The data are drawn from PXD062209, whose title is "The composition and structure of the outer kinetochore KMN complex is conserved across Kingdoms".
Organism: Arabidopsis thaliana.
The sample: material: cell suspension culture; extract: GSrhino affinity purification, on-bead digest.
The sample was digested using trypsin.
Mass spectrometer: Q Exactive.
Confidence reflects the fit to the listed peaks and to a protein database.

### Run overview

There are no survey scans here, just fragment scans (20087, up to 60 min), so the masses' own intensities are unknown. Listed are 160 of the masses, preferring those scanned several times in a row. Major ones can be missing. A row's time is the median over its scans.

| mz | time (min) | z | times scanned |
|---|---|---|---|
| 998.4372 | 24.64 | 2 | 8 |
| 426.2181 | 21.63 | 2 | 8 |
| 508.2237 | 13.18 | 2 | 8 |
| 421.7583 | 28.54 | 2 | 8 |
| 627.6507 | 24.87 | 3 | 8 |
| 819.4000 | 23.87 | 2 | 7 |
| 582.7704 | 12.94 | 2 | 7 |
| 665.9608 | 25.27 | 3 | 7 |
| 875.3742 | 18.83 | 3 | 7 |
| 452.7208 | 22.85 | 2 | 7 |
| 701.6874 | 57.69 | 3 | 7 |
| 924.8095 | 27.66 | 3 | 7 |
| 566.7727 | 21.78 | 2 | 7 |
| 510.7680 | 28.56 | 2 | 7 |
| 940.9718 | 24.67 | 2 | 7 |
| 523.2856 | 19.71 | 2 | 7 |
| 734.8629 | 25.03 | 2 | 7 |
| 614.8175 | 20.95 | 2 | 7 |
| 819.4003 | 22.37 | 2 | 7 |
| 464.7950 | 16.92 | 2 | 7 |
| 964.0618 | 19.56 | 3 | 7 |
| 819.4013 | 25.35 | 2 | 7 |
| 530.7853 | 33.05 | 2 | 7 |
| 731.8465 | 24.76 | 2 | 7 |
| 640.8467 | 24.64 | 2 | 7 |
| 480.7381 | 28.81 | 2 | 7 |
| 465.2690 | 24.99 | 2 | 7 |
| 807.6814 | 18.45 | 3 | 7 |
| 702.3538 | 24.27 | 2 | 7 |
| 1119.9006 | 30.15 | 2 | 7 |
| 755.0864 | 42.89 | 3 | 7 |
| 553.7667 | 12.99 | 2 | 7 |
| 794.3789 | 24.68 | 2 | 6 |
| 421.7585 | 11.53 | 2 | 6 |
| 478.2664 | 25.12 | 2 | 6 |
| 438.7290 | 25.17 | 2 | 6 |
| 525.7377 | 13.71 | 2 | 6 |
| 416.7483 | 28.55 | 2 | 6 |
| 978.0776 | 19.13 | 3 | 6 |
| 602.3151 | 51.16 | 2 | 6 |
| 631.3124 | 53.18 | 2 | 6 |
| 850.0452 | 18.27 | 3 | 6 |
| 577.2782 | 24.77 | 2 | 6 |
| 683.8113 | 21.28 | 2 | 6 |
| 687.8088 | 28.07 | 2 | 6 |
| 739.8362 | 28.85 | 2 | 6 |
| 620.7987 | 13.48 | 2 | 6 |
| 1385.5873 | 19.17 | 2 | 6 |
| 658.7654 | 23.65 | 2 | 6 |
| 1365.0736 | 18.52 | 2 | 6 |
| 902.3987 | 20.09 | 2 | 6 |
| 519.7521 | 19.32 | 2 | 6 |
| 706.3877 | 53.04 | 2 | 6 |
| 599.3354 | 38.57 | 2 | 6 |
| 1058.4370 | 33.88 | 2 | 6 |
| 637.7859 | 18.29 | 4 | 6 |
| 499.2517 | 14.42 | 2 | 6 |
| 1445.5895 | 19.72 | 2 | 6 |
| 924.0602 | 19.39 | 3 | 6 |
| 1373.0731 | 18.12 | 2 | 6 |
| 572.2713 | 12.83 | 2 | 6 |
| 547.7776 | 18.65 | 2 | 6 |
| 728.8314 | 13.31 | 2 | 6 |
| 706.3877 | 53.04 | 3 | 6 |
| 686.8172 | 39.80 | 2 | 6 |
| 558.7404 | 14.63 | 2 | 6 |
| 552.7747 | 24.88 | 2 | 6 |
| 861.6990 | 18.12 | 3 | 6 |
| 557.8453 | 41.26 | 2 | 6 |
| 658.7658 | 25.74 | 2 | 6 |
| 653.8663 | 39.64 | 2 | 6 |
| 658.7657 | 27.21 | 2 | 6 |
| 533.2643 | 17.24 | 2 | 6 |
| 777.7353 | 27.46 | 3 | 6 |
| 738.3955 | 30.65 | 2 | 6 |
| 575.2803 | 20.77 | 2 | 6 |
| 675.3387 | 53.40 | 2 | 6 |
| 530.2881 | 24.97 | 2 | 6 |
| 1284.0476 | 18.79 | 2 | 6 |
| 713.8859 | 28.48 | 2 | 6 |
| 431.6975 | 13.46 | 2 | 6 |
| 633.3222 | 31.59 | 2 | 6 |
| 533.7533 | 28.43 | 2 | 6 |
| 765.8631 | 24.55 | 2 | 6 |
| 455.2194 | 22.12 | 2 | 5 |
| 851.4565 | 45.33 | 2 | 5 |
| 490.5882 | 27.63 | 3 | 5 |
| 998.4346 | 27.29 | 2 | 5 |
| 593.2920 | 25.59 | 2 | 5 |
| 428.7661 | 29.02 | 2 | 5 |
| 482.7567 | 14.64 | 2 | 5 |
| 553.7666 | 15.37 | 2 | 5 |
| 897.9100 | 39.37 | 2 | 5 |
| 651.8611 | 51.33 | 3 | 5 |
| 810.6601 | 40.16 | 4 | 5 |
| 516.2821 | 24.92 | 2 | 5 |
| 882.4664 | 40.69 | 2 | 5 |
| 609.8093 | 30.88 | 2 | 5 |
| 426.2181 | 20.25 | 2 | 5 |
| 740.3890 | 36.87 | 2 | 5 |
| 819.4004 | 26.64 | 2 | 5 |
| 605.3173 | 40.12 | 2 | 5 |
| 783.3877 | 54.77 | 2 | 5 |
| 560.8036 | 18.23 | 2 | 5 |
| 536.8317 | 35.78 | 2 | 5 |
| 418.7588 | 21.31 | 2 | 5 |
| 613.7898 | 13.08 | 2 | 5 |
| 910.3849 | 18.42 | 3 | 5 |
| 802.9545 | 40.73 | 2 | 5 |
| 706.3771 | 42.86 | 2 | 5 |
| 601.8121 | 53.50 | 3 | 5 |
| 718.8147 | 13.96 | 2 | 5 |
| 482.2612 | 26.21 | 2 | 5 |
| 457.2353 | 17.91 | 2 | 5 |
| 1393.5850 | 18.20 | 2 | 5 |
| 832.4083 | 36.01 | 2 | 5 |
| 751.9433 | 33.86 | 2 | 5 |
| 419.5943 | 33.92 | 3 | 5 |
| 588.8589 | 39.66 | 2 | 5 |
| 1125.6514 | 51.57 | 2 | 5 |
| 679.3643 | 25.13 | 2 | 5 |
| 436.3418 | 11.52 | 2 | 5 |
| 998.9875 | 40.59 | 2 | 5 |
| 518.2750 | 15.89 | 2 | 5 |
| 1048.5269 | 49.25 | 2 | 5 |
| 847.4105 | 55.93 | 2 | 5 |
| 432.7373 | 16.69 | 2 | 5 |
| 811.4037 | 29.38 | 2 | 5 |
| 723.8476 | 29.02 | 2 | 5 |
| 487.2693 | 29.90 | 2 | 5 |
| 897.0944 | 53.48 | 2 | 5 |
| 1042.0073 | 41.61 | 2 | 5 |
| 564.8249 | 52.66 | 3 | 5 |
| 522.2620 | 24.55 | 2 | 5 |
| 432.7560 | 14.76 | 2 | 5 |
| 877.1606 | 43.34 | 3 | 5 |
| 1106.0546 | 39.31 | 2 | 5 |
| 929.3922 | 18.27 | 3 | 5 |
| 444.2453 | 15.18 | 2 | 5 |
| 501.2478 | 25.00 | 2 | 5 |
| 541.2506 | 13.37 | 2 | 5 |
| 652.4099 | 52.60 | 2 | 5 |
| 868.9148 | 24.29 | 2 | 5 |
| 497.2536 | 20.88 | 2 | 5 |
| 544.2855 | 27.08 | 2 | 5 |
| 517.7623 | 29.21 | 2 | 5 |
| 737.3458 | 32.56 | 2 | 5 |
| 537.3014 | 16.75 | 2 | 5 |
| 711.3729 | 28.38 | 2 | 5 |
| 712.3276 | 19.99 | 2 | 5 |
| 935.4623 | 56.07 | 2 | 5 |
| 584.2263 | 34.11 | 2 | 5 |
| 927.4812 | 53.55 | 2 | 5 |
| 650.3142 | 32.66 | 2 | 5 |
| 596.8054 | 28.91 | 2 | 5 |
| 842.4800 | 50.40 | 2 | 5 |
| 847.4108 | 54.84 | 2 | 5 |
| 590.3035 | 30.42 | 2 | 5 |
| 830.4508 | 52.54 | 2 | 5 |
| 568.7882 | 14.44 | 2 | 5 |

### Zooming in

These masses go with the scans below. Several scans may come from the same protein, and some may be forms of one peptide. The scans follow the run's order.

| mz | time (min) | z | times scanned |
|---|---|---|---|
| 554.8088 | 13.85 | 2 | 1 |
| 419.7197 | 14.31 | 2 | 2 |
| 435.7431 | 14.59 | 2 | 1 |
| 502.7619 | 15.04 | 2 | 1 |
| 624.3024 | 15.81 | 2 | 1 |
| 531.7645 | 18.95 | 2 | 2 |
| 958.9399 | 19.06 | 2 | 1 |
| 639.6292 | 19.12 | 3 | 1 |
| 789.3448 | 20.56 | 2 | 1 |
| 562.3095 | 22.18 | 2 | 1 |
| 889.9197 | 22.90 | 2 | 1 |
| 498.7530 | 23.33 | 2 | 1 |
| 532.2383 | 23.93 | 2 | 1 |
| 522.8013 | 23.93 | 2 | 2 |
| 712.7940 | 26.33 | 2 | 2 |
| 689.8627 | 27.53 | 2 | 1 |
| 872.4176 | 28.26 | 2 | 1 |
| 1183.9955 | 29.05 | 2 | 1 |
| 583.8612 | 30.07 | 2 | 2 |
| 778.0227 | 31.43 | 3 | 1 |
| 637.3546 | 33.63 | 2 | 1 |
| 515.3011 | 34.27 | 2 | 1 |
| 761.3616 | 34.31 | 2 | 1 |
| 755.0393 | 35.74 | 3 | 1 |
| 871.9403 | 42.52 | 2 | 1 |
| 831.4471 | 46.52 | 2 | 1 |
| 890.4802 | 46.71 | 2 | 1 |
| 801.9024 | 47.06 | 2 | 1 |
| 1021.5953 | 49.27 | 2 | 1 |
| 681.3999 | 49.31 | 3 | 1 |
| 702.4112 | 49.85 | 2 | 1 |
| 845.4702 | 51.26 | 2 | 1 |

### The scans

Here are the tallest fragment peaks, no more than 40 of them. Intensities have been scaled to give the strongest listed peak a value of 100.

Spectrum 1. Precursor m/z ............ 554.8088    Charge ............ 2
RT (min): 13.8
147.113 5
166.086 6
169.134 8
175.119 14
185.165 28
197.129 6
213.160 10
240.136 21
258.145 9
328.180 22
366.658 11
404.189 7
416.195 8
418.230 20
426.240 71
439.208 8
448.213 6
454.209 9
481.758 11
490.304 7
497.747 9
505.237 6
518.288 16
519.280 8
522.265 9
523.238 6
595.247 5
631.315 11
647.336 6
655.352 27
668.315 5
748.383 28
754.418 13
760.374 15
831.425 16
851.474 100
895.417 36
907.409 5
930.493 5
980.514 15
Annotation: 169.134 (internal-PV-CO), 175.119 (y1), 197.129 (internal-PV), 240.136 (b2-H2O), 258.145 (b2), 328.180 (y5(2+)), 426.240 (y7(2+)), 481.758 (y8-H2O(2+)), 518.288 (y4), 655.352 (y5), 754.418 (y6), 851.474 (y7), 980.514 (y8)
Ranking:
* KEPVHLTER: almost certain
Source protein: Guanine nucleotide exchange factor SPIKE 1 (SPK1, Q8SAB7)
Likely also present: IVM[Oxidation]TQTPSSK (2+, m/z 554.29): 147.113 (y1), 213.160 (b2), 418.230 (y4), 519.280 (y5), 647.336 (y6), 748.383 (y7), 895.417 (y8)

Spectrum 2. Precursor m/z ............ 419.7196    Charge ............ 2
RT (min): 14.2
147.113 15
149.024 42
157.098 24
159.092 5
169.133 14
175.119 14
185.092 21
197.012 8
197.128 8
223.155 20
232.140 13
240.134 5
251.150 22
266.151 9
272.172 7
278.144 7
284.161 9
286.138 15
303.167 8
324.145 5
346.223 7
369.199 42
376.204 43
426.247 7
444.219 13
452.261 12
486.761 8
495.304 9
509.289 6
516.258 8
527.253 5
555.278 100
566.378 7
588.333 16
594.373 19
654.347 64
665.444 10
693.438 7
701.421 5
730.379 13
Annotation: 157.098 (a2), 159.092 (imm W), 169.133 (internal-PV-CO), 175.119 (y1), 185.092 (b2), 197.128 (internal-PV), 232.140 (y2), 266.151 (b3-H2O), 278.144 (y4(2+)), 284.161 (b3), 324.145 (internal-WH), 369.199 (y3), 376.204 (y6(2+)), 555.278 (y4), 654.347 (y5)
Ranking:
* SPVWHGR: almost certain
Source protein: Ferredoxin-dependent glutamate synthase 2, chloroplastic (GLU2, Q9T0P4)

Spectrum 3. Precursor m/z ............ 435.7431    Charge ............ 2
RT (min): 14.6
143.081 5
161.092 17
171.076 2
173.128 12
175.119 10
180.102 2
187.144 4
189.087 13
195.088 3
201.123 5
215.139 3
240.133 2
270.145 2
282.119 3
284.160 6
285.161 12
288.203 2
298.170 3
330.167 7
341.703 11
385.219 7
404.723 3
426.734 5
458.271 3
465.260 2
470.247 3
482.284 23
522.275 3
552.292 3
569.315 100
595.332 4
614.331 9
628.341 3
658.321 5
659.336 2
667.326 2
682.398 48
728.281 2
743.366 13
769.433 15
Annotation: 161.092 (a2), 171.076 (b2-H2O), 173.128 (internal-SI-CO), 175.119 (y1), 189.087 (b2), 195.088 (internal-GH), 201.123 (internal-SI), 282.119 (internal-SGH), 284.160 (b3-H2O), 285.161 (y5(2+)), 288.203 (y2), 341.703 (y6(2+)), 385.219 (y7(2+)), 426.734 (precursor-H2O(2+)), 465.260 (y4-NH3), 482.284 (y4), 552.292 (y5-NH3), 569.315 (y5), 682.398 (y6), 769.433 (y7)
Ranking:
* TSISGHLR: almost certain
Source protein: Transcription regulator (NOT1, F4HVV6)

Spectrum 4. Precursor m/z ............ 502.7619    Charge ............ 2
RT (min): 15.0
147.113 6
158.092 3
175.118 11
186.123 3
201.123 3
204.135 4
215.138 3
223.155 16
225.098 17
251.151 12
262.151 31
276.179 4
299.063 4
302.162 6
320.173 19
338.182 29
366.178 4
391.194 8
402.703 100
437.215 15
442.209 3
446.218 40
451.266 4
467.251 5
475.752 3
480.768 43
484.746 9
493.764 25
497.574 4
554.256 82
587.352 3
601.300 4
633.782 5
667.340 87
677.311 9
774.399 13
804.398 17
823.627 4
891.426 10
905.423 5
Annotation: 158.092 (y1-NH3), 175.118 (y1), 201.123 (b2), 223.155 (internal-HI-CO), 225.098 (internal-SH), 251.151 (internal-HI), 262.151 (y2), 320.173 (b3-H2O), 338.182 (b3), 391.194 (y3), 402.703 (y6(2+)), 437.215 (y7-H2O(2+)), 446.218 (y7(2+)), 451.266 (b4), 554.256 (y4), 667.340 (y5), 804.398 (y6), 891.426 (y7)
Ranking:
* LSHIYESR: almost certain
Source protein: Guanine nucleotide exchange factor SPIKE 1 (SPK1, Q8SAB7)

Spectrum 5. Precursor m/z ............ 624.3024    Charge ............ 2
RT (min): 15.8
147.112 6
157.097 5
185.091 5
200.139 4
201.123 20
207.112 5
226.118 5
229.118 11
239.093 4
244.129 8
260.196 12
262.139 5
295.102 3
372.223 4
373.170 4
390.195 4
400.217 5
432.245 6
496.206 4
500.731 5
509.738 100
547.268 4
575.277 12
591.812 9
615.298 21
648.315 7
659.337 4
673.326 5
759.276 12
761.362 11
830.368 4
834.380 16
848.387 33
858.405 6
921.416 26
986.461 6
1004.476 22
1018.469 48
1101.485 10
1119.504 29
Annotation: 147.112 (y1), 226.118 (b2-H2O), 244.129 (b2), 262.139 (y2), 372.223 (a4), 373.170 (y3-NH3), 390.195 (y3), 400.217 (b4), 575.277 (y5), 615.298 (precursor-H2O(2+)), 673.326 (b6), 761.362 (y6), 830.368 (y7-H2O), 848.387 (y7), 858.405 (b8), 986.461 (b9), 1004.476 (y9), 1101.485 (b10), 1119.504 (y10)
Ranking:
* KDGVSWGQQDK: almost certain
Source protein: Protein RNA-directed DNA methylation 3 (RDM3, F4JW79)

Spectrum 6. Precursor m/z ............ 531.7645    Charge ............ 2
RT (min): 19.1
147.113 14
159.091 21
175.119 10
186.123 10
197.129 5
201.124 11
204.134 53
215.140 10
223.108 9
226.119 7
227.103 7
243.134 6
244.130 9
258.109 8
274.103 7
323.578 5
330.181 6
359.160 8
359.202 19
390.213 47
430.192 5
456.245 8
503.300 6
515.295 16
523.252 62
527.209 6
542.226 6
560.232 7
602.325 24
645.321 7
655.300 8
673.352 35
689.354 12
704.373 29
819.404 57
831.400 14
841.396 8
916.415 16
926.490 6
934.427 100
Annotation: 147.113 (y1), 159.091 (imm W), 186.123 (y2-H2O), 201.124 (internal-SL), 204.134 (y2), 226.119 (b2-H2O), 227.103 (b2-NH3), 244.130 (b2), 359.160 (b3), 390.213 (y3), 503.300 (y4), 523.252 (precursor-NH3(2+)), 542.226 (b6-H2O), 560.232 (b6), 655.300 (b7-H2O), 704.373 (y7), 819.404 (y8), 916.415 (b9), 934.427 (y9)
Ranking:
* KDDGGSLWGK: almost certain
Source protein: Protein RNA-directed DNA methylation 3 (RDM3, F4JW79)

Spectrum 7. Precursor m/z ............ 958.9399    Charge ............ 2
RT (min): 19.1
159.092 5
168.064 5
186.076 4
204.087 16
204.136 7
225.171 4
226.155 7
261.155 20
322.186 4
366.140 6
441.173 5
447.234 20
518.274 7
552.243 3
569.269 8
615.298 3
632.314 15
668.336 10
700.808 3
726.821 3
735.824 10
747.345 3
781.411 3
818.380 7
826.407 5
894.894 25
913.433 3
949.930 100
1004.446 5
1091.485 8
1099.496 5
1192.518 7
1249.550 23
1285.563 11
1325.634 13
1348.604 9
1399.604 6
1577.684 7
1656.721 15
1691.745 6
Annotation: 159.092 (imm W), 204.136 (y2), 226.155 (b2), 261.155 (y3), 322.186 (b3-H2O), 441.173 (internal-PNND), 447.234 (y4), 518.274 (y5), 552.243 (b5-NH3), 569.269 (b5), 615.298 (y6-NH3), 632.314 (y6), 668.336 (b6), 726.821 (b15-H2O(2+)), 735.824 (b15(2+)), 747.345 (y7), 818.380 (y8), 826.407 (b8), 894.894 (y18(2+)), 913.433 (b9), 949.930 (precursor-H2O(2+)), 1004.446 (y10), 1091.485 (y11), 1099.496 (b11), 1192.518 (y12), 1249.550 (y13), 1285.563 (b13), 1348.604 (y14), 1399.604 (b14), 1577.684 (y16), 1656.721 (b16), 1691.745 (y17)
Ranking:
* KPNNDVGTSGEADNAWGGK: almost certain
Source protein: Protein RNA-directed DNA methylation 3 (RDM3, F4JW79)

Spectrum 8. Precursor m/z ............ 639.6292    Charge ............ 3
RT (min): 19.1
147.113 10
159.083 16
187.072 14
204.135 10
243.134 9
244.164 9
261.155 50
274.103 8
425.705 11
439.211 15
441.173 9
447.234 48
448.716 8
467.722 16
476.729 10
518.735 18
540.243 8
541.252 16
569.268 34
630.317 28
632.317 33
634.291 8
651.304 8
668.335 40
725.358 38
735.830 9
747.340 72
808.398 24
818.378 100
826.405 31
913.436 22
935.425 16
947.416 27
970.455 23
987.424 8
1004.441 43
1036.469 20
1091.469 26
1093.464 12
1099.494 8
The same neutral mass as scan 7, at another charge and at about the same time. The peaks in common include scan 7's y2, y3, y4, y6, y7, y8, y10 and y11.
Annotation: 147.113 (y1), 187.072 (internal-GE), 204.135 (y2), 261.155 (y3), 274.103 (internal-SGE), 441.173 (internal-PNND), 447.234 (y4), 476.729 (b10-H2O(2+)), 540.243 (internal-PNNDV), 541.252 (b11-H2O(2+)), 569.268 (b5), 632.317 (y6), 651.304 (b6-NH3), 668.335 (b6), 725.358 (b7), 735.830 (b15(2+)), 747.340 (y7), 808.398 (b8-H2O), 818.378 (y8), 826.405 (b8), 913.436 (b9), 947.416 (y9), 970.455 (b10), 987.424 (y10-NH3), 1004.441 (y10), 1091.469 (y11), 1099.494 (b11)
Ranking:
* KPNNDVGTSGEADNAWGGK: almost certain
Source protein: Protein RNA-directed DNA methylation 3 (RDM3, F4JW79)

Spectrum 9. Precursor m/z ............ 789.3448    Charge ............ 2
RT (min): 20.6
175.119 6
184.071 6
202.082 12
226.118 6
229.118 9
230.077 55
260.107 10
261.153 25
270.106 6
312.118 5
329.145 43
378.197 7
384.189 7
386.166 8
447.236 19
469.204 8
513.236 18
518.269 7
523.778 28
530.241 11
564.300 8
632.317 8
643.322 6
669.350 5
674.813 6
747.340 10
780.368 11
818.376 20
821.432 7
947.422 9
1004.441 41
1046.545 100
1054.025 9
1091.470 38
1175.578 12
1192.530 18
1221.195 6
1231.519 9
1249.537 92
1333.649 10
Compared with scan 7, the neutral mass is about 339.19 Da lighter. The peaks in common include that scan's y5, y6, y7, y8, y10, y11, y12 and y13. Moved by the same mass: scan 7's b5 to 230.077 (b2 here), b6 to 329.145 (b3 here).
Annotation: 202.082 (a2), 230.077 (b2), 261.153 (y3), 312.118 (b3-NH3), 329.145 (b3), 386.166 (b4), 447.236 (y4), 469.204 (b5-H2O), 518.269 (y5), 632.317 (y6), 674.813 (y14(2+)), 747.340 (y7), 818.376 (y8), 947.422 (y9), 1004.441 (y10), 1091.470 (y11), 1192.530 (y12), 1231.519 (y13-H2O), 1249.537 (y13)
Ranking:
* NDVGTSGEADNAWGGK: almost certain
Source protein: Protein RNA-directed DNA methylation 3 (RDM3, F4JW79)

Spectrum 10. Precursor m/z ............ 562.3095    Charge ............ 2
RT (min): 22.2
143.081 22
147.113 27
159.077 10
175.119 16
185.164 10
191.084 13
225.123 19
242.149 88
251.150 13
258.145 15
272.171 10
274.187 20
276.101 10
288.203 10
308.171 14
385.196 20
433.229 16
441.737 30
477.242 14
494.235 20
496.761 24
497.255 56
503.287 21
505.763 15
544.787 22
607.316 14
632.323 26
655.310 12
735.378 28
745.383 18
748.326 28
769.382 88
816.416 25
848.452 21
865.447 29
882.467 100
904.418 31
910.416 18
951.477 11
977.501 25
Annotation: 147.113 (y1), 225.123 (b2-NH3), 242.149 (b2), 251.150 (internal-IH), 258.145 (y2-H2O), 385.196 (y6(2+)), 441.737 (y7(2+)), 494.235 (internal-IHEN), 496.761 (y8-H2O(2+)), 497.255 (y8-NH3(2+)), 503.287 (y4), 505.763 (y8(2+)), 632.323 (y5), 735.378 (b6), 769.382 (y6), 865.447 (y7-NH3), 882.467 (y7), 977.501 (b8)
Ranking:
* LQIHENLEK: almost certain
Source protein: Kinesin-like protein KIN-7O (KIN7O, F4J2K4)

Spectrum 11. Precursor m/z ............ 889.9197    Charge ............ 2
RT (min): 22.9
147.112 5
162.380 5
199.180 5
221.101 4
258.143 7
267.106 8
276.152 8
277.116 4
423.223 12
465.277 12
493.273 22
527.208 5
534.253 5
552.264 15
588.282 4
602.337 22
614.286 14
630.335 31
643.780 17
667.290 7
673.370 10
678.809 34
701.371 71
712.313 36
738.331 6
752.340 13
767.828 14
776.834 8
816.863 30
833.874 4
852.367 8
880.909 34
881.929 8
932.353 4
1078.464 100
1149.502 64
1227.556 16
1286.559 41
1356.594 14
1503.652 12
Annotation: 147.112 (y1), 199.180 (a2), 258.143 (y2-H2O), 267.106 (internal-EH), 276.152 (y2), 277.116 (internal-EF), 423.223 (y3), 465.277 (a4), 493.273 (b4), 527.208 (internal-PENAD), 534.253 (y4-H2O), 552.264 (y4), 602.337 (a5), 614.286 (b11(2+)), 630.335 (b5), 643.780 (y11(2+)), 667.290 (y5), 673.370 (a6), 678.809 (b12(2+)), 701.371 (b6), 712.313 (y12(2+)), 738.331 (y6), 752.340 (b13(2+)), 767.828 (y13-H2O(2+)), 776.834 (y13(2+)), 816.863 (b14(2+)), 852.367 (y7), 880.909 (precursor-H2O(2+)), 1078.464 (y9), 1149.502 (y10), 1227.556 (b11), 1286.559 (y11), 1356.594 (b12)
Ranking:
* LLEHHAPENADEFEK: almost certain
Source protein: rRNA biogenesis protein RRP5 (RRP5, F4J8K6)

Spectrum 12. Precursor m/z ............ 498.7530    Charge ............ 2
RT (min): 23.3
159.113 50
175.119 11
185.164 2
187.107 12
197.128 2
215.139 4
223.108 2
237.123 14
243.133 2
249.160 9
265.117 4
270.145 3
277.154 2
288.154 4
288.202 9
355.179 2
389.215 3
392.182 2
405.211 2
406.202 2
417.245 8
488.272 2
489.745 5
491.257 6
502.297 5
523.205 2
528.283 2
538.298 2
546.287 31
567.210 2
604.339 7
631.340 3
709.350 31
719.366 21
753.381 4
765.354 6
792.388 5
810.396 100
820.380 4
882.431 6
Annotation: 159.113 (a2), 175.119 (y1), 187.107 (b2), 215.139 (internal-EL-CO), 237.123 (internal-TY-CO), 243.133 (internal-EL), 265.117 (internal-TY), 270.145 (b3-H2O), 288.154 (b3), 288.202 (y2), 355.179 (y5(2+)), 417.245 (y3), 489.745 (precursor-H2O(2+)), 523.205 (internal-TYEE), 546.287 (y4), 709.350 (y5), 792.388 (y6-H2O), 810.396 (y6)
Ranking:
* SVTYEELR: almost certain
Source protein: Surfeit locus protein 6 (AN1_LOCUS21330, A0A654FYJ4)
Likely also present: LYDISTQR (2+, m/z 498.26): 277.154 (b2), 392.182 (b3), 491.257 (y4), 604.339 (y5), 719.366 (y6), 882.431 (y7)

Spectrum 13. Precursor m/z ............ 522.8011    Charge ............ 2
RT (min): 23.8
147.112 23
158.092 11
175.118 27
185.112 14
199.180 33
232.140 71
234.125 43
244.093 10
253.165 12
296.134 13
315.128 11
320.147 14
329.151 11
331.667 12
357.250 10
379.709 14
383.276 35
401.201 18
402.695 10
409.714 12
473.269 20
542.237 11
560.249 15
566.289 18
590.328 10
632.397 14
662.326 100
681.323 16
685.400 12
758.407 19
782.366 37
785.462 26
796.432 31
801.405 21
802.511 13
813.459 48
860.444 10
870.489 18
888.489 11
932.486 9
Annotation: 158.092 (y1-NH3), 175.118 (y1), 199.180 (a2), 232.140 (y2), 331.667 (y6(2+)), 383.276 (b3), 401.201 (y7-NH3(2+)), 409.714 (y7(2+)), 662.326 (y6), 785.462 (a7), 796.432 (b7-NH3), 801.405 (y7-NH3), 813.459 (b7), 870.489 (b8)
Ranking:
* LLRPGFEGR: highly likely
Source protein: Surfeit locus protein 6 (AN1_LOCUS21330, A0A654FYJ4)

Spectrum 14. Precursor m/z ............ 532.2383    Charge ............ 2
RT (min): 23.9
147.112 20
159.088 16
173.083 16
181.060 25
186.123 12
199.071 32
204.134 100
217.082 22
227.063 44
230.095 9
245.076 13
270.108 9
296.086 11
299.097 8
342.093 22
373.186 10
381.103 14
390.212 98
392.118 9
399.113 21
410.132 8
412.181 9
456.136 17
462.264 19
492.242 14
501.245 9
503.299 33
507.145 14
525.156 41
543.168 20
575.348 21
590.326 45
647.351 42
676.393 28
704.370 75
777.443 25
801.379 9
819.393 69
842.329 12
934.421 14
Annotation: 147.112 (y1), 186.123 (y2-H2O), 204.134 (y2), 217.082 (a2), 227.063 (b2-H2O), 245.076 (b2), 342.093 (b3-H2O), 373.186 (y3-NH3), 390.212 (y3), 399.113 (b4-H2O), 456.136 (b5-H2O), 503.299 (y4), 543.168 (b6-H2O), 590.326 (y5), 647.351 (y6), 704.370 (y7), 801.379 (y8-H2O), 819.393 (y8), 842.329 (b8-H2O), 934.421 (y9)
Ranking:
* EDDGGSLWGK: almost certain
Source protein: Protein RNA-directed DNA methylation 3 (RDM3, F4JW79)

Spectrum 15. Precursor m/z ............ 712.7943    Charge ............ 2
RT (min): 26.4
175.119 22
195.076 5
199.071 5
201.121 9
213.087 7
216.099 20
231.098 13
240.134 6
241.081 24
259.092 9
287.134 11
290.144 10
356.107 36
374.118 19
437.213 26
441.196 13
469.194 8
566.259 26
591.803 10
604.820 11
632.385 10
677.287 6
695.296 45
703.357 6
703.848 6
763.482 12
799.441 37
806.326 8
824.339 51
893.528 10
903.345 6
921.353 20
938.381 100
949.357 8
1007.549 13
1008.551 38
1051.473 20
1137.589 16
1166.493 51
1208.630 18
Annotation: 175.119 (y1), 231.098 (a2), 241.081 (b2-H2O), 259.092 (b2), 290.144 (y2), 356.107 (b3-H2O), 374.118 (b3), 437.213 (y3), 469.194 (b4-H2O), 566.259 (y4), 677.287 (y5-H2O), 695.296 (y5), 806.326 (y6-H2O), 824.339 (y6), 921.353 (y7-NH3), 938.381 (y7), 1051.473 (y8), 1166.493 (y9)
Ranking:
* EEDLNEEEFDR: almost certain
Source protein: Protein RNA-directed DNA methylation 3 (RDM3, F4JW79)

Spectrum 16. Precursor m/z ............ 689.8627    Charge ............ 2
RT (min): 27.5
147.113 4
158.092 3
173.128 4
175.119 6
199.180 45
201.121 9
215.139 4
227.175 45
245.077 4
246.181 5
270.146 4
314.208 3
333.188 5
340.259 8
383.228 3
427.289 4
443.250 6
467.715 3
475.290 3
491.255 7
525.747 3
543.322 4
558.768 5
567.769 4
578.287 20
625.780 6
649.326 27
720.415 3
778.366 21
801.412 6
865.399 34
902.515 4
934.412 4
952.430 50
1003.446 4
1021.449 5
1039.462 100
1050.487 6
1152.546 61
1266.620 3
Annotation: 158.092 (y1-NH3), 173.128 (internal-LS-CO), 175.119 (y1), 199.180 (a2), 201.121 (internal-LS), 227.175 (b2), 314.208 (internal-LLS), 333.188 (y3), 340.259 (b3), 427.289 (b4), 467.715 (y10-H2O(2+)), 491.255 (y5), 567.769 (y12-H2O(2+)), 578.287 (y6), 649.326 (y7), 778.366 (y8), 865.399 (y9), 934.412 (y10-H2O), 952.430 (y10), 1021.449 (y11-H2O), 1039.462 (y11), 1152.546 (y12)
Ranking:
* LLLSSSEASSAGTR: almost certain
Source protein: Transcription regulator (NOT1, F4HVV6)

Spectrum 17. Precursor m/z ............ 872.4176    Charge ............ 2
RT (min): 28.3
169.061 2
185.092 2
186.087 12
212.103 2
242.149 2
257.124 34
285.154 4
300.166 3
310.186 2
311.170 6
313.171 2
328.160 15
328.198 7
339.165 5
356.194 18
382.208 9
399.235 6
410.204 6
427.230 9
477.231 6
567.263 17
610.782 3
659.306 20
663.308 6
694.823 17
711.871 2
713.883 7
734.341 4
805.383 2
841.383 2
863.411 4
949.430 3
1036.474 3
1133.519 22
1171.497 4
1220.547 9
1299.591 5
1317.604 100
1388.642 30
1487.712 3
Annotation: 169.061 (b2-NH3), 185.092 (internal-PS), 186.087 (b2), 242.149 (internal-AVA), 257.124 (b3), 285.154 (internal-NAV), 328.198 (a4), 339.165 (b4-NH3), 356.194 (b4), 399.235 (a5), 410.204 (b5-NH3), 427.230 (b5), 477.231 (y5), 567.263 (y12(2+)), 610.782 (y13(2+)), 659.306 (y14(2+)), 663.308 (y6), 694.823 (y15(2+)), 734.341 (y7), 805.383 (y8), 863.411 (precursor-H2O(2+)), 949.430 (y10), 1036.474 (y11), 1133.519 (y12), 1220.547 (y13), 1299.591 (y14-H2O), 1317.604 (y14), 1388.642 (y15), 1487.712 (y16)
Ranking:
* ANAVAPSPSGSAAWGTGDK: almost certain
Source protein: a variant or close relative of Protein RNA-directed DNA methylation 3 (RDM3, F4JW79)

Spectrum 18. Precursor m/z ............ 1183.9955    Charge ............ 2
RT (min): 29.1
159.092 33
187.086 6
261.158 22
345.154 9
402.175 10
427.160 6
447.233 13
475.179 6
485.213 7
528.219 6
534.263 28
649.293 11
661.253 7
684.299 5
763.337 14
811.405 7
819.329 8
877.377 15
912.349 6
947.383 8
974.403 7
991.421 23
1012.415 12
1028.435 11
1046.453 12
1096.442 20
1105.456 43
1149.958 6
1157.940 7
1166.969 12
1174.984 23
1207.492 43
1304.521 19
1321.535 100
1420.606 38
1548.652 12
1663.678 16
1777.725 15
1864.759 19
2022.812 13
Annotation: 159.092 (imm W), 261.158 (y2), 345.154 (b3), 402.175 (b4), 447.233 (y3), 485.213 (b5-H2O), 534.263 (y4), 649.293 (y5), 763.337 (y6), 819.329 (b8), 877.377 (y7), 947.383 (b9), 974.403 (y8-NH3), 991.421 (y8), 1028.435 (b10-H2O), 1046.453 (b10), 1096.442 (y19-NH3(2+)), 1174.984 (precursor-H2O(2+)), 1207.492 (y10), 1304.521 (y11-NH3), 1321.535 (y11), 1420.606 (y12), 1548.652 (y13), 1663.678 (y14), 1777.725 (y15), 1864.759 (y16), 2022.812 (y18)
Ranking:
* SAWGTSNDQVNTDNNNDSWNK: almost certain
Source protein: Protein RNA-directed DNA methylation 3 (RDM3, F4JW79)

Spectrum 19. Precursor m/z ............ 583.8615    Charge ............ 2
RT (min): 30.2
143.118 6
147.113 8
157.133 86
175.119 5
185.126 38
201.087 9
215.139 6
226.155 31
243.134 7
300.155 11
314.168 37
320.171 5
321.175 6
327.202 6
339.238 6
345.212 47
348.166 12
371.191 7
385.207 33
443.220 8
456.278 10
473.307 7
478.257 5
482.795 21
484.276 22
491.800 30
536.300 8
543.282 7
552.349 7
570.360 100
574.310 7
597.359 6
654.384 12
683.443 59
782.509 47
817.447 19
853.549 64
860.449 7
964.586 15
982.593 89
Annotation: 147.113 (y1), 157.133 (a2), 185.126 (b2), 201.087 (internal-EA), 215.139 (internal-IE-CO), 226.155 (internal-PK), 243.134 (internal-IE), 300.155 (internal-EAV), 314.168 (b3), 327.202 (y3-H2O), 339.238 (internal-LPK), 345.212 (y3), 385.207 (b4), 456.278 (y4-NH3), 473.307 (y4), 482.795 (y9-H2O(2+)), 484.276 (b5), 491.800 (y9(2+)), 552.349 (y5-H2O), 570.360 (y5), 597.359 (b6), 683.443 (y6), 782.509 (y7), 853.549 (y8), 964.586 (y9-H2O), 982.593 (y9)
Ranking:
* AIEAVLPKPTK: almost certain
Source protein: Chaperone protein dnaJ 2 (ATJ2, P42825)

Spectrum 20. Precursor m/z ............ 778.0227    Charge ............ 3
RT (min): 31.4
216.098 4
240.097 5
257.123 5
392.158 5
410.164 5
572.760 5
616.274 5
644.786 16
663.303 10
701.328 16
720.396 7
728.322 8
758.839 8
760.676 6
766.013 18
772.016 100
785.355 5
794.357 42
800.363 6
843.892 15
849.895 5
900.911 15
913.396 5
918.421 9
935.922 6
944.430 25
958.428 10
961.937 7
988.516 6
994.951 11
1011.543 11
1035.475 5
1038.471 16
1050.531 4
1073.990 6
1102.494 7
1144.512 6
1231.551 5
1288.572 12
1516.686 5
Annotation: 216.098 (internal-GAS), 240.097 (b3-NH3), 257.123 (b3), 572.760 (y12(2+)), 616.274 (y13(2+)), 644.786 (y14(2+)), 663.303 (y8), 701.328 (y15(2+)), 728.322 (b8-NH3), 758.839 (y16(2+)), 772.016 (precursor-H2O(3+)), 785.355 (y17-H2O(2+)), 794.357 (y17(2+)), 800.363 (y9), 843.892 (y18(2+)), 900.911 (y19(2+)), 913.396 (b10-H2O), 935.922 (b20(2+)), 944.430 (y20(2+)), 958.428 (y11), 994.951 (y21(2+)), 1038.471 (y22(2+)), 1073.990 (y23(2+)), 1102.494 (y24(2+)), 1144.512 (y12), 1231.551 (y13), 1288.572 (y14), 1516.686 (y16)
Ranking:
* QGASTSNVADLGSWGTHGGSSGGNK: almost certain
Source protein: Protein RNA-directed DNA methylation 3 (RDM3, F4JW79)

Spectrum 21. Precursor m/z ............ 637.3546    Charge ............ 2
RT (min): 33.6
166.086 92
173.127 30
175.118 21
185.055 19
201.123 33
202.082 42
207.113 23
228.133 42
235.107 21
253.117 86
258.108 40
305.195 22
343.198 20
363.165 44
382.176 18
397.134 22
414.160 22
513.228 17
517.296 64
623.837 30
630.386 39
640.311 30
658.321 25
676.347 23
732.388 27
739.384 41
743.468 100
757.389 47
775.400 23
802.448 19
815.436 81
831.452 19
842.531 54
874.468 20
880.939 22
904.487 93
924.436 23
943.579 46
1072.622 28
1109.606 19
Annotation: 185.055 (b2-NH3), 202.082 (b2), 414.160 (b4-H2O), 513.228 (b5-H2O), 517.296 (y4), 630.386 (y5), 743.468 (y6), 842.531 (y7), 943.579 (y8), 1072.622 (y9)
Ranking:
* SNETVIILQEK: almost certain
Source protein: hypothetical protein (AT9943_LOCUS13587, A0A7G2EV12)

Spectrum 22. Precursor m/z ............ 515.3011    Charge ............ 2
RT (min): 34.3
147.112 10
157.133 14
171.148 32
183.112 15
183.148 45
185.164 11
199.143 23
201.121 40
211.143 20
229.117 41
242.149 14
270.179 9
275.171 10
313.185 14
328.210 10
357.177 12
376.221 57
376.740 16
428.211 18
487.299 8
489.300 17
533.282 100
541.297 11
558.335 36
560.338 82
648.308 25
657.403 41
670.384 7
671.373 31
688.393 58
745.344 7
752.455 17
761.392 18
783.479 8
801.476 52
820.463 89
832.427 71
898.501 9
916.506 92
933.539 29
Annotation: 147.112 (y1), 201.121 (a2), 229.117 (b2), 242.149 (internal-IQ), 275.171 (y2), 313.185 (internal-IQA), 357.177 (internal-DIQ), 376.221 (y3), 428.211 (internal-DIQA), 489.300 (y4), 541.297 (b5), 560.338 (y5), 670.384 (y6-H2O), 671.373 (y6-NH3), 688.393 (y6), 783.479 (y7-H2O), 801.476 (y7), 898.501 (y8-H2O), 916.506 (y8)
Ranking:
* IDIQALTQK: almost certain
Source protein: Protein RNA-directed DNA methylation 3 (RDM3, F4JW79)

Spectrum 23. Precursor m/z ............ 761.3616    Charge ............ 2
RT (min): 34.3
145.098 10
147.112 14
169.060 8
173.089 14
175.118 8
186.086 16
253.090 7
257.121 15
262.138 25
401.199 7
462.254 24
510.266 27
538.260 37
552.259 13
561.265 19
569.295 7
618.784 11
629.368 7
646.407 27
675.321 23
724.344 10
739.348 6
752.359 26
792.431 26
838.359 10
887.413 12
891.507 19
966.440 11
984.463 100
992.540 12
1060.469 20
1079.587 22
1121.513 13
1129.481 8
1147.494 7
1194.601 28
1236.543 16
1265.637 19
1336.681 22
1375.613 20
Annotation: 145.098 (a2), 147.112 (y1), 173.089 (b2), 253.090 (internal-DH), 262.138 (y2), 401.199 (b4), 462.254 (y4), 510.266 (a5), 538.260 (b5), 552.259 (y9-H2O(2+)), 561.265 (y9(2+)), 618.784 (y10(2+)), 675.321 (y11(2+)), 724.344 (y6), 752.359 (precursor-H2O(2+)), 887.413 (y7), 966.440 (y8-H2O), 984.463 (y8), 1060.469 (b9), 1121.513 (y9), 1129.481 (b10-H2O), 1147.494 (b10), 1236.543 (y10), 1375.613 (b12)
Ranking:
* TALDHPYFDSLDK: almost certain
Source protein: hypothetical protein (AT9943_LOCUS13587, A0A7G2EV12)
Likely also present: GQAADSTVYNNLIR (2+, m/z 761.39): 175.118 (y1), 186.086 (b2), 257.121 (b3), 629.368 (y5), 792.431 (y6), 891.507 (y7), 1194.601 (y10), 1265.637 (y11), 1336.681 (y12)

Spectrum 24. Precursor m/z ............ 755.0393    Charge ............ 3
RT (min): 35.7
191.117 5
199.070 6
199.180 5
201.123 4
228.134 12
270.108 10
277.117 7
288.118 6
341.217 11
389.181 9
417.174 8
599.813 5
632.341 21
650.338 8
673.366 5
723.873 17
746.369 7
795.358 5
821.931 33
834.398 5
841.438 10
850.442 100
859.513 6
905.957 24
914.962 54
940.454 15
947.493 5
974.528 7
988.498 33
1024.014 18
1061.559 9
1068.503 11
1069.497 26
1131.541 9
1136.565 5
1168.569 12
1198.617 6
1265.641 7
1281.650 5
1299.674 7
Annotation: 199.070 (b2-H2O), 201.123 (internal-VT), 270.108 (b3-H2O), 277.117 (internal-FE), 288.118 (b3), 389.181 (internal-GMVT), 417.174 (b4-H2O), 599.813 (y11(2+)), 632.341 (y6), 650.338 (y12(2+)), 723.873 (y13(2+)), 821.931 (y15(2+)), 841.438 (y16-H2O(2+)), 850.442 (y16(2+)), 905.957 (y17-H2O(2+)), 914.962 (y17(2+)), 974.528 (y9), 988.498 (y18(2+)), 1024.014 (y19(2+)), 1061.559 (y10), 1198.617 (y11), 1281.650 (y12-H2O), 1299.674 (y12)
Ranking:
* ESAFEGPVFTHSDVKPGMVTK: almost certain
Source protein: rRNA biogenesis protein RRP5 (RRP5, F4J8K6)

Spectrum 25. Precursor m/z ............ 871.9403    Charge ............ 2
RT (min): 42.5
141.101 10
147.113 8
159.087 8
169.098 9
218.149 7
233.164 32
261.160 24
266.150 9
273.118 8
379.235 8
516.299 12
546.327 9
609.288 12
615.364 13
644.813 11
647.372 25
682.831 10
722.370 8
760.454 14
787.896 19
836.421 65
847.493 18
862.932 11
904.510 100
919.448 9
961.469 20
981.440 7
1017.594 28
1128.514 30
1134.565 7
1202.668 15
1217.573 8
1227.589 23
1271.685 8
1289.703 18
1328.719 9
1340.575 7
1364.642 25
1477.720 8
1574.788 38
Annotation: 141.101 (a2), 147.113 (y1), 169.098 (b2), 218.149 (y2), 233.164 (internal-IF-CO), 261.160 (internal-IF), 266.150 (b3), 379.235 (b4), 516.299 (b5), 609.288 (y5), 615.364 (b6), 682.831 (y12(2+)), 722.370 (y6), 787.896 (y14(2+)), 836.421 (y15(2+)), 862.932 (precursor-H2O(2+)), 981.440 (y9), 1128.514 (y10), 1227.589 (y11), 1364.642 (y12), 1477.720 (y13), 1574.788 (y14)
Ranking:
* APPLHVFSGDIFDEAK: almost certain
Source protein: rRNA biogenesis protein RRP5 (RRP5, F4J8K6)

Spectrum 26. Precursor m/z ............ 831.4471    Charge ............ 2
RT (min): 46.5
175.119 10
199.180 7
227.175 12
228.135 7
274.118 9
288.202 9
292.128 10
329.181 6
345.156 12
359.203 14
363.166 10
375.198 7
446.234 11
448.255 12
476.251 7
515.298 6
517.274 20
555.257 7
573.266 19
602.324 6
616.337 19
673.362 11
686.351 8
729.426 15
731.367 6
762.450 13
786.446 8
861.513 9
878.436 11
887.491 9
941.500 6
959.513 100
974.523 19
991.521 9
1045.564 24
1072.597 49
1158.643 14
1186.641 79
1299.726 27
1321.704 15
Annotation: 175.119 (y1), 228.135 (internal-LN), 274.118 (b3-H2O), 292.128 (b3), 329.181 (internal-GSAL), 345.156 (b4-H2O), 363.166 (b4), 375.198 (y3), 446.234 (y4), 448.255 (a5), 476.251 (b5), 517.274 (y5), 573.266 (b6-NH3), 616.337 (y6), 686.351 (b7-NH3), 729.426 (y7), 941.500 (y9-H2O), 959.513 (y9), 1072.597 (y10), 1186.641 (y11), 1299.726 (y12)
Ranking:
* FGSALNIETLVAAAER: almost certain
Source protein: Transcription regulator (NOT1, F4HVV6)

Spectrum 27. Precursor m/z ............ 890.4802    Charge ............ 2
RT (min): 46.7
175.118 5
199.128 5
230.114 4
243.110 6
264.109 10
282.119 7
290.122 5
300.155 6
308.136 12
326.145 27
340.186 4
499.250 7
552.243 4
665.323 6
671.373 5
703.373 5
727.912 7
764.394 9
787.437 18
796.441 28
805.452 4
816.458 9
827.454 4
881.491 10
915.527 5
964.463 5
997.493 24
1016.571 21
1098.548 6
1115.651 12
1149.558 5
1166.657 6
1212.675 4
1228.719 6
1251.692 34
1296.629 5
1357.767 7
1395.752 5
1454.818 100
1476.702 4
Annotation: 175.118 (y1), 308.136 (b3-H2O), 326.145 (b3), 340.186 (internal-PEL), 552.243 (b5), 665.323 (b6), 703.373 (y6), 727.912 (y13(2+)), 764.394 (b7), 787.437 (y14-H2O(2+)), 796.441 (y14(2+)), 816.458 (y7), 881.491 (precursor-H2O(2+)), 915.527 (y8), 1016.571 (y9), 1115.651 (y10), 1228.719 (y11), 1357.767 (y12), 1454.818 (y13)
Ranking:
* STHPELVTVIEQALSR: almost certain
Source protein: Transcription regulator (NOT1, F4HVV6)

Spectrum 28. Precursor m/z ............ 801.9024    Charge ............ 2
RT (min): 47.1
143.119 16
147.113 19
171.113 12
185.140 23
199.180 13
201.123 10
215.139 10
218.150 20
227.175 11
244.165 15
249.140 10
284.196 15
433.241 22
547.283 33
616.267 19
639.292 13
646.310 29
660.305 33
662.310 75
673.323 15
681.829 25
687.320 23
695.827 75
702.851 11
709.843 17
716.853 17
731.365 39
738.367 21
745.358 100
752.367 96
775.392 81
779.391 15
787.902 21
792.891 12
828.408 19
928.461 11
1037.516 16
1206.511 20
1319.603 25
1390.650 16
Annotation: none
Ranking: unidentified

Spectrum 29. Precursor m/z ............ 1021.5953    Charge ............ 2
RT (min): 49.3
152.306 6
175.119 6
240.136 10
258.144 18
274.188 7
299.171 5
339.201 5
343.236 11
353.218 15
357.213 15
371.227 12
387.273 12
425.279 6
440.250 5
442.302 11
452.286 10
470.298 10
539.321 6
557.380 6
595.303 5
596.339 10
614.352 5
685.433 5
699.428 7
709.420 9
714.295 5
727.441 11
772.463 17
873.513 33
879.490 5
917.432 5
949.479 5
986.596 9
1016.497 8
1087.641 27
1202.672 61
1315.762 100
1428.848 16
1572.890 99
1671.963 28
Annotation: 175.119 (y1), 240.136 (b3-H2O), 258.144 (b3), 274.188 (y2), 299.171 (internal-QAV), 343.236 (a4), 353.218 (b4-H2O), 357.213 (internal-GSIV), 371.227 (b4), 387.273 (y3), 442.302 (a5), 452.286 (b5-H2O), 470.298 (b5), 539.321 (b6-H2O), 557.380 (y5), 596.339 (b7-H2O), 614.352 (b7), 685.433 (y6), 709.420 (b8-H2O), 727.441 (b8), 772.463 (y7), 873.513 (y8), 986.596 (y9), 1087.641 (y10), 1202.672 (y11), 1315.762 (y12), 1428.848 (y13), 1572.890 (y15), 1671.963 (y16)
Ranking:
* LGSIVSGIIDTITSQAVIVR: almost certain
Source protein: rRNA biogenesis protein RRP5 (RRP5, F4J8K6)

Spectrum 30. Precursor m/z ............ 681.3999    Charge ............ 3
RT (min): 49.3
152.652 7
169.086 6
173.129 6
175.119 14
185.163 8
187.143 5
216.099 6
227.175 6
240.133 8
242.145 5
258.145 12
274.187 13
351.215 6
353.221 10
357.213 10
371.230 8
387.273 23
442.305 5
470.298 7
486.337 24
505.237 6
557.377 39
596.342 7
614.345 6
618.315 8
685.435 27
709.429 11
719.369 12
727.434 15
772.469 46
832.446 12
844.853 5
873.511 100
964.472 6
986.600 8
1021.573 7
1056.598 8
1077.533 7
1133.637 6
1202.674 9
Same neutral mass as scan 29, at another charge and at about the same time. Shared peaks include that scan's y2, y3, y5, y6, y7, y8, y9 and y11.
Annotation: 175.119 (y1), 216.099 (internal-SQ), 227.175 (internal-II), 240.133 (b3-H2O), 258.145 (b3), 274.187 (y2), 353.221 (b4-H2O), 357.213 (internal-GSIV), 371.230 (b4), 387.273 (y3), 442.305 (a5), 470.298 (b5), 486.337 (y4), 557.377 (y5), 596.342 (b7-H2O), 614.345 (b7), 685.435 (y6), 709.429 (b8-H2O), 727.434 (b8), 772.469 (y7), 873.511 (y8), 986.600 (y9), 1056.598 (b11), 1202.674 (y11)
Ranking:
* LGSIVSGIIDTITSQAVIVR: almost certain
Source protein: rRNA biogenesis protein RRP5 (RRP5, F4J8K6)

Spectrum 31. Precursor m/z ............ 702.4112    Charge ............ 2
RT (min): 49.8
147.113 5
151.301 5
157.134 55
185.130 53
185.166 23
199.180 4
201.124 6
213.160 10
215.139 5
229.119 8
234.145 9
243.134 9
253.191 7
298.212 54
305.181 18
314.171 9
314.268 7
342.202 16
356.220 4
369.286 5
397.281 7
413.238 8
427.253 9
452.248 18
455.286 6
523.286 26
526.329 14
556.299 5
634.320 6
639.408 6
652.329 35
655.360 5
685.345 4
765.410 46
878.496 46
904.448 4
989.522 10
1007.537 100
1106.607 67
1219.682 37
Annotation: 147.113 (y1), 157.134 (a2), 185.130 (b2), 185.166 (internal-LV-CO), 201.124 (internal-VE-CO), 213.160 (internal-LV), 215.139 (internal-EL-CO), 229.119 (internal-VE), 234.145 (y2), 243.134 (internal-EL), 298.212 (b3), 305.181 (y3), 314.171 (internal-LEA), 342.202 (internal-LVE), 356.220 (internal-ELL), 369.286 (a4), 397.281 (b4), 427.253 (internal-LLEA), 452.248 (y4), 455.286 (internal-ILVE), 523.286 (y5), 526.329 (b5), 634.320 (y6-H2O), 639.408 (b6), 652.329 (y6), 765.410 (y7), 878.496 (y8), 989.522 (y9-H2O), 1007.537 (y9), 1106.607 (y10), 1219.682 (y11)
Ranking:
* AILVELLEAFASK: almost certain
Source protein: DNA-directed RNA polymerase V subunit 7 (NRPE7, A6QRA1)

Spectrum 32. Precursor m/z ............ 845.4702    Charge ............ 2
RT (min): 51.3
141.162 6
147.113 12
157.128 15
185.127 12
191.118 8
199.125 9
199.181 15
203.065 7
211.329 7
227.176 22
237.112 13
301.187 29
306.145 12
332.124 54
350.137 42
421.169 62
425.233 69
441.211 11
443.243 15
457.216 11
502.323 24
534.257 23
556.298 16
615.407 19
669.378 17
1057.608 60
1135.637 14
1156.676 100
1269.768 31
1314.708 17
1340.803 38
Annotation: 147.113 (y1), 185.127 (internal-AL), 199.181 (internal-LL-CO), 203.065 (b2), 227.176 (internal-LL), 306.145 (internal-SFA), 332.124 (b3-H2O), 350.137 (b3), 421.169 (b4), 502.323 (y4), 534.257 (b5), 615.407 (y5), 1057.608 (y9), 1156.676 (y10), 1269.768 (y11), 1340.803 (y12)
Ranking:
* DSFALVDDVLLLLEK: almost certain
Source protein: TNF receptor-associated factor homolog 1a (TRAF1A, Q8RY18)

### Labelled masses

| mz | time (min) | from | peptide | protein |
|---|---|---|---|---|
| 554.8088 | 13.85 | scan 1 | KEPVHLTER | SPK1 |
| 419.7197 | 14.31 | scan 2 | SPVWHGR | GLU2 |
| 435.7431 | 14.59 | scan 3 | TSISGHLR | NOT1 |
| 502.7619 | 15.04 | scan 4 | LSHIYESR | SPK1 |
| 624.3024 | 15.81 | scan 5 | KDGVSWGQQDK | RDM3 |
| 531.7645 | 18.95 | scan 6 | KDDGGSLWGK | RDM3 |
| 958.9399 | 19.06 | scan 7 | KPNNDVGTSGEADNAWGGK | RDM3 |
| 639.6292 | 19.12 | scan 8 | KPNNDVGTSGEADNAWGGK | RDM3 |
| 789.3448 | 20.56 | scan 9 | NDVGTSGEADNAWGGK | RDM3 |
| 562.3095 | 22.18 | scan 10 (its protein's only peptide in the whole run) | LQIHENLEK | KIN7O (rests on one peptide) |
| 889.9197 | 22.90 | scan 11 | LLEHHAPENADEFEK | RRP5 |
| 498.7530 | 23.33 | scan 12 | SVTYEELR | Surfeit locus protein 6 (A0A654FYJ4) |
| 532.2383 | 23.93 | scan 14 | EDDGGSLWGK | RDM3 |
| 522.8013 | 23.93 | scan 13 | LLRPGFEGR | Surfeit locus protein 6 (A0A654FYJ4) |
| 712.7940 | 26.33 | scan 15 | EEDLNEEEFDR | RDM3 |
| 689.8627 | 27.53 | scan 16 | LLLSSSEASSAGTR | NOT1 |
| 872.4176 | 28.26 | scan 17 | ANAVAPSPSGSAAWGTGDK | a variant or close relative of RDM3 |
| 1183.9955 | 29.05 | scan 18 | SAWGTSNDQVNTDNNNDSWNK | RDM3 |
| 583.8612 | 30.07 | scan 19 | AIEAVLPKPTK | ATJ2 |
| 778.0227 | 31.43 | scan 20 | QGASTSNVADLGSWGTHGGSSGGNK | RDM3 |
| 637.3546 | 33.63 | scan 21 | SNETVIILQEK | hypothetical protein (A0A7G2EV12) |
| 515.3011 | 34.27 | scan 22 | IDIQALTQK | RDM3 |
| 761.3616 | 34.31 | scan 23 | TALDHPYFDSLDK | hypothetical protein (A0A7G2EV12) |
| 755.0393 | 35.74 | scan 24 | ESAFEGPVFTHSDVKPGMVTK | RRP5 |
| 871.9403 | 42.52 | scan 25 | APPLHVFSGDIFDEAK | RRP5 |
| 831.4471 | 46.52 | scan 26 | FGSALNIETLVAAAER | NOT1 |
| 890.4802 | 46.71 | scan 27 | STHPELVTVIEQALSR | NOT1 |
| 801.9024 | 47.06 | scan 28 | unknown | - |
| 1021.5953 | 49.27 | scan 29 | LGSIVSGIIDTITSQAVIVR | RRP5 |
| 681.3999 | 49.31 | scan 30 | LGSIVSGIIDTITSQAVIVR | RRP5 |
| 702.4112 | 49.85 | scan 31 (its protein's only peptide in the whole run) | AILVELLEAFASK | NRPE7 (rests on one peptide) |
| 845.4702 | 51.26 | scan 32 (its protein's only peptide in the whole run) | DSFALVDDVLLLLEK | TRAF1A (rests on one peptide) |

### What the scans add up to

- Scans 1 and 4: 2 peptides of Guanine nucleotide exchange factor SPIKE 1 (SPK1, Q8SAB7). These scans cover residues 244-252 and 1576-1583 of its 1830 residues.
- Scans 3, 16, 26 and 27: 4 peptides of Transcription regulator (NOT1, F4HVV6). These scans cover residues 856-871, 975-990, 1417-1424 and 2251-2264 of its 2431 residues.
- Scans 5, 6, 7, 8, 9, 14, 15, 17, 18, 20 and 22: 10 peptides of Protein RNA-directed DNA methylation 3 (RDM3, F4JW79) or of its close relatives.
- Scans 11, 24, 25, 29 and 30: 4 peptides of rRNA biogenesis protein RRP5 (RRP5, F4J8K6). These scans cover residues 392-407, 474-494, 660-679 and 1648-1662 of its 1920 residues.
- Scans 12 and 13: 2 peptides of Surfeit locus protein 6 (AN1_LOCUS21330, A0A654FYJ4). These scans cover residues 163-170 and 368-376 of its 386 residues.
- Scans 21 and 23: 2 peptides of hypothetical protein (AT9943_LOCUS13587, A0A7G2EV12). These scans cover residues 276-286 and 603-615 of its 618 residues.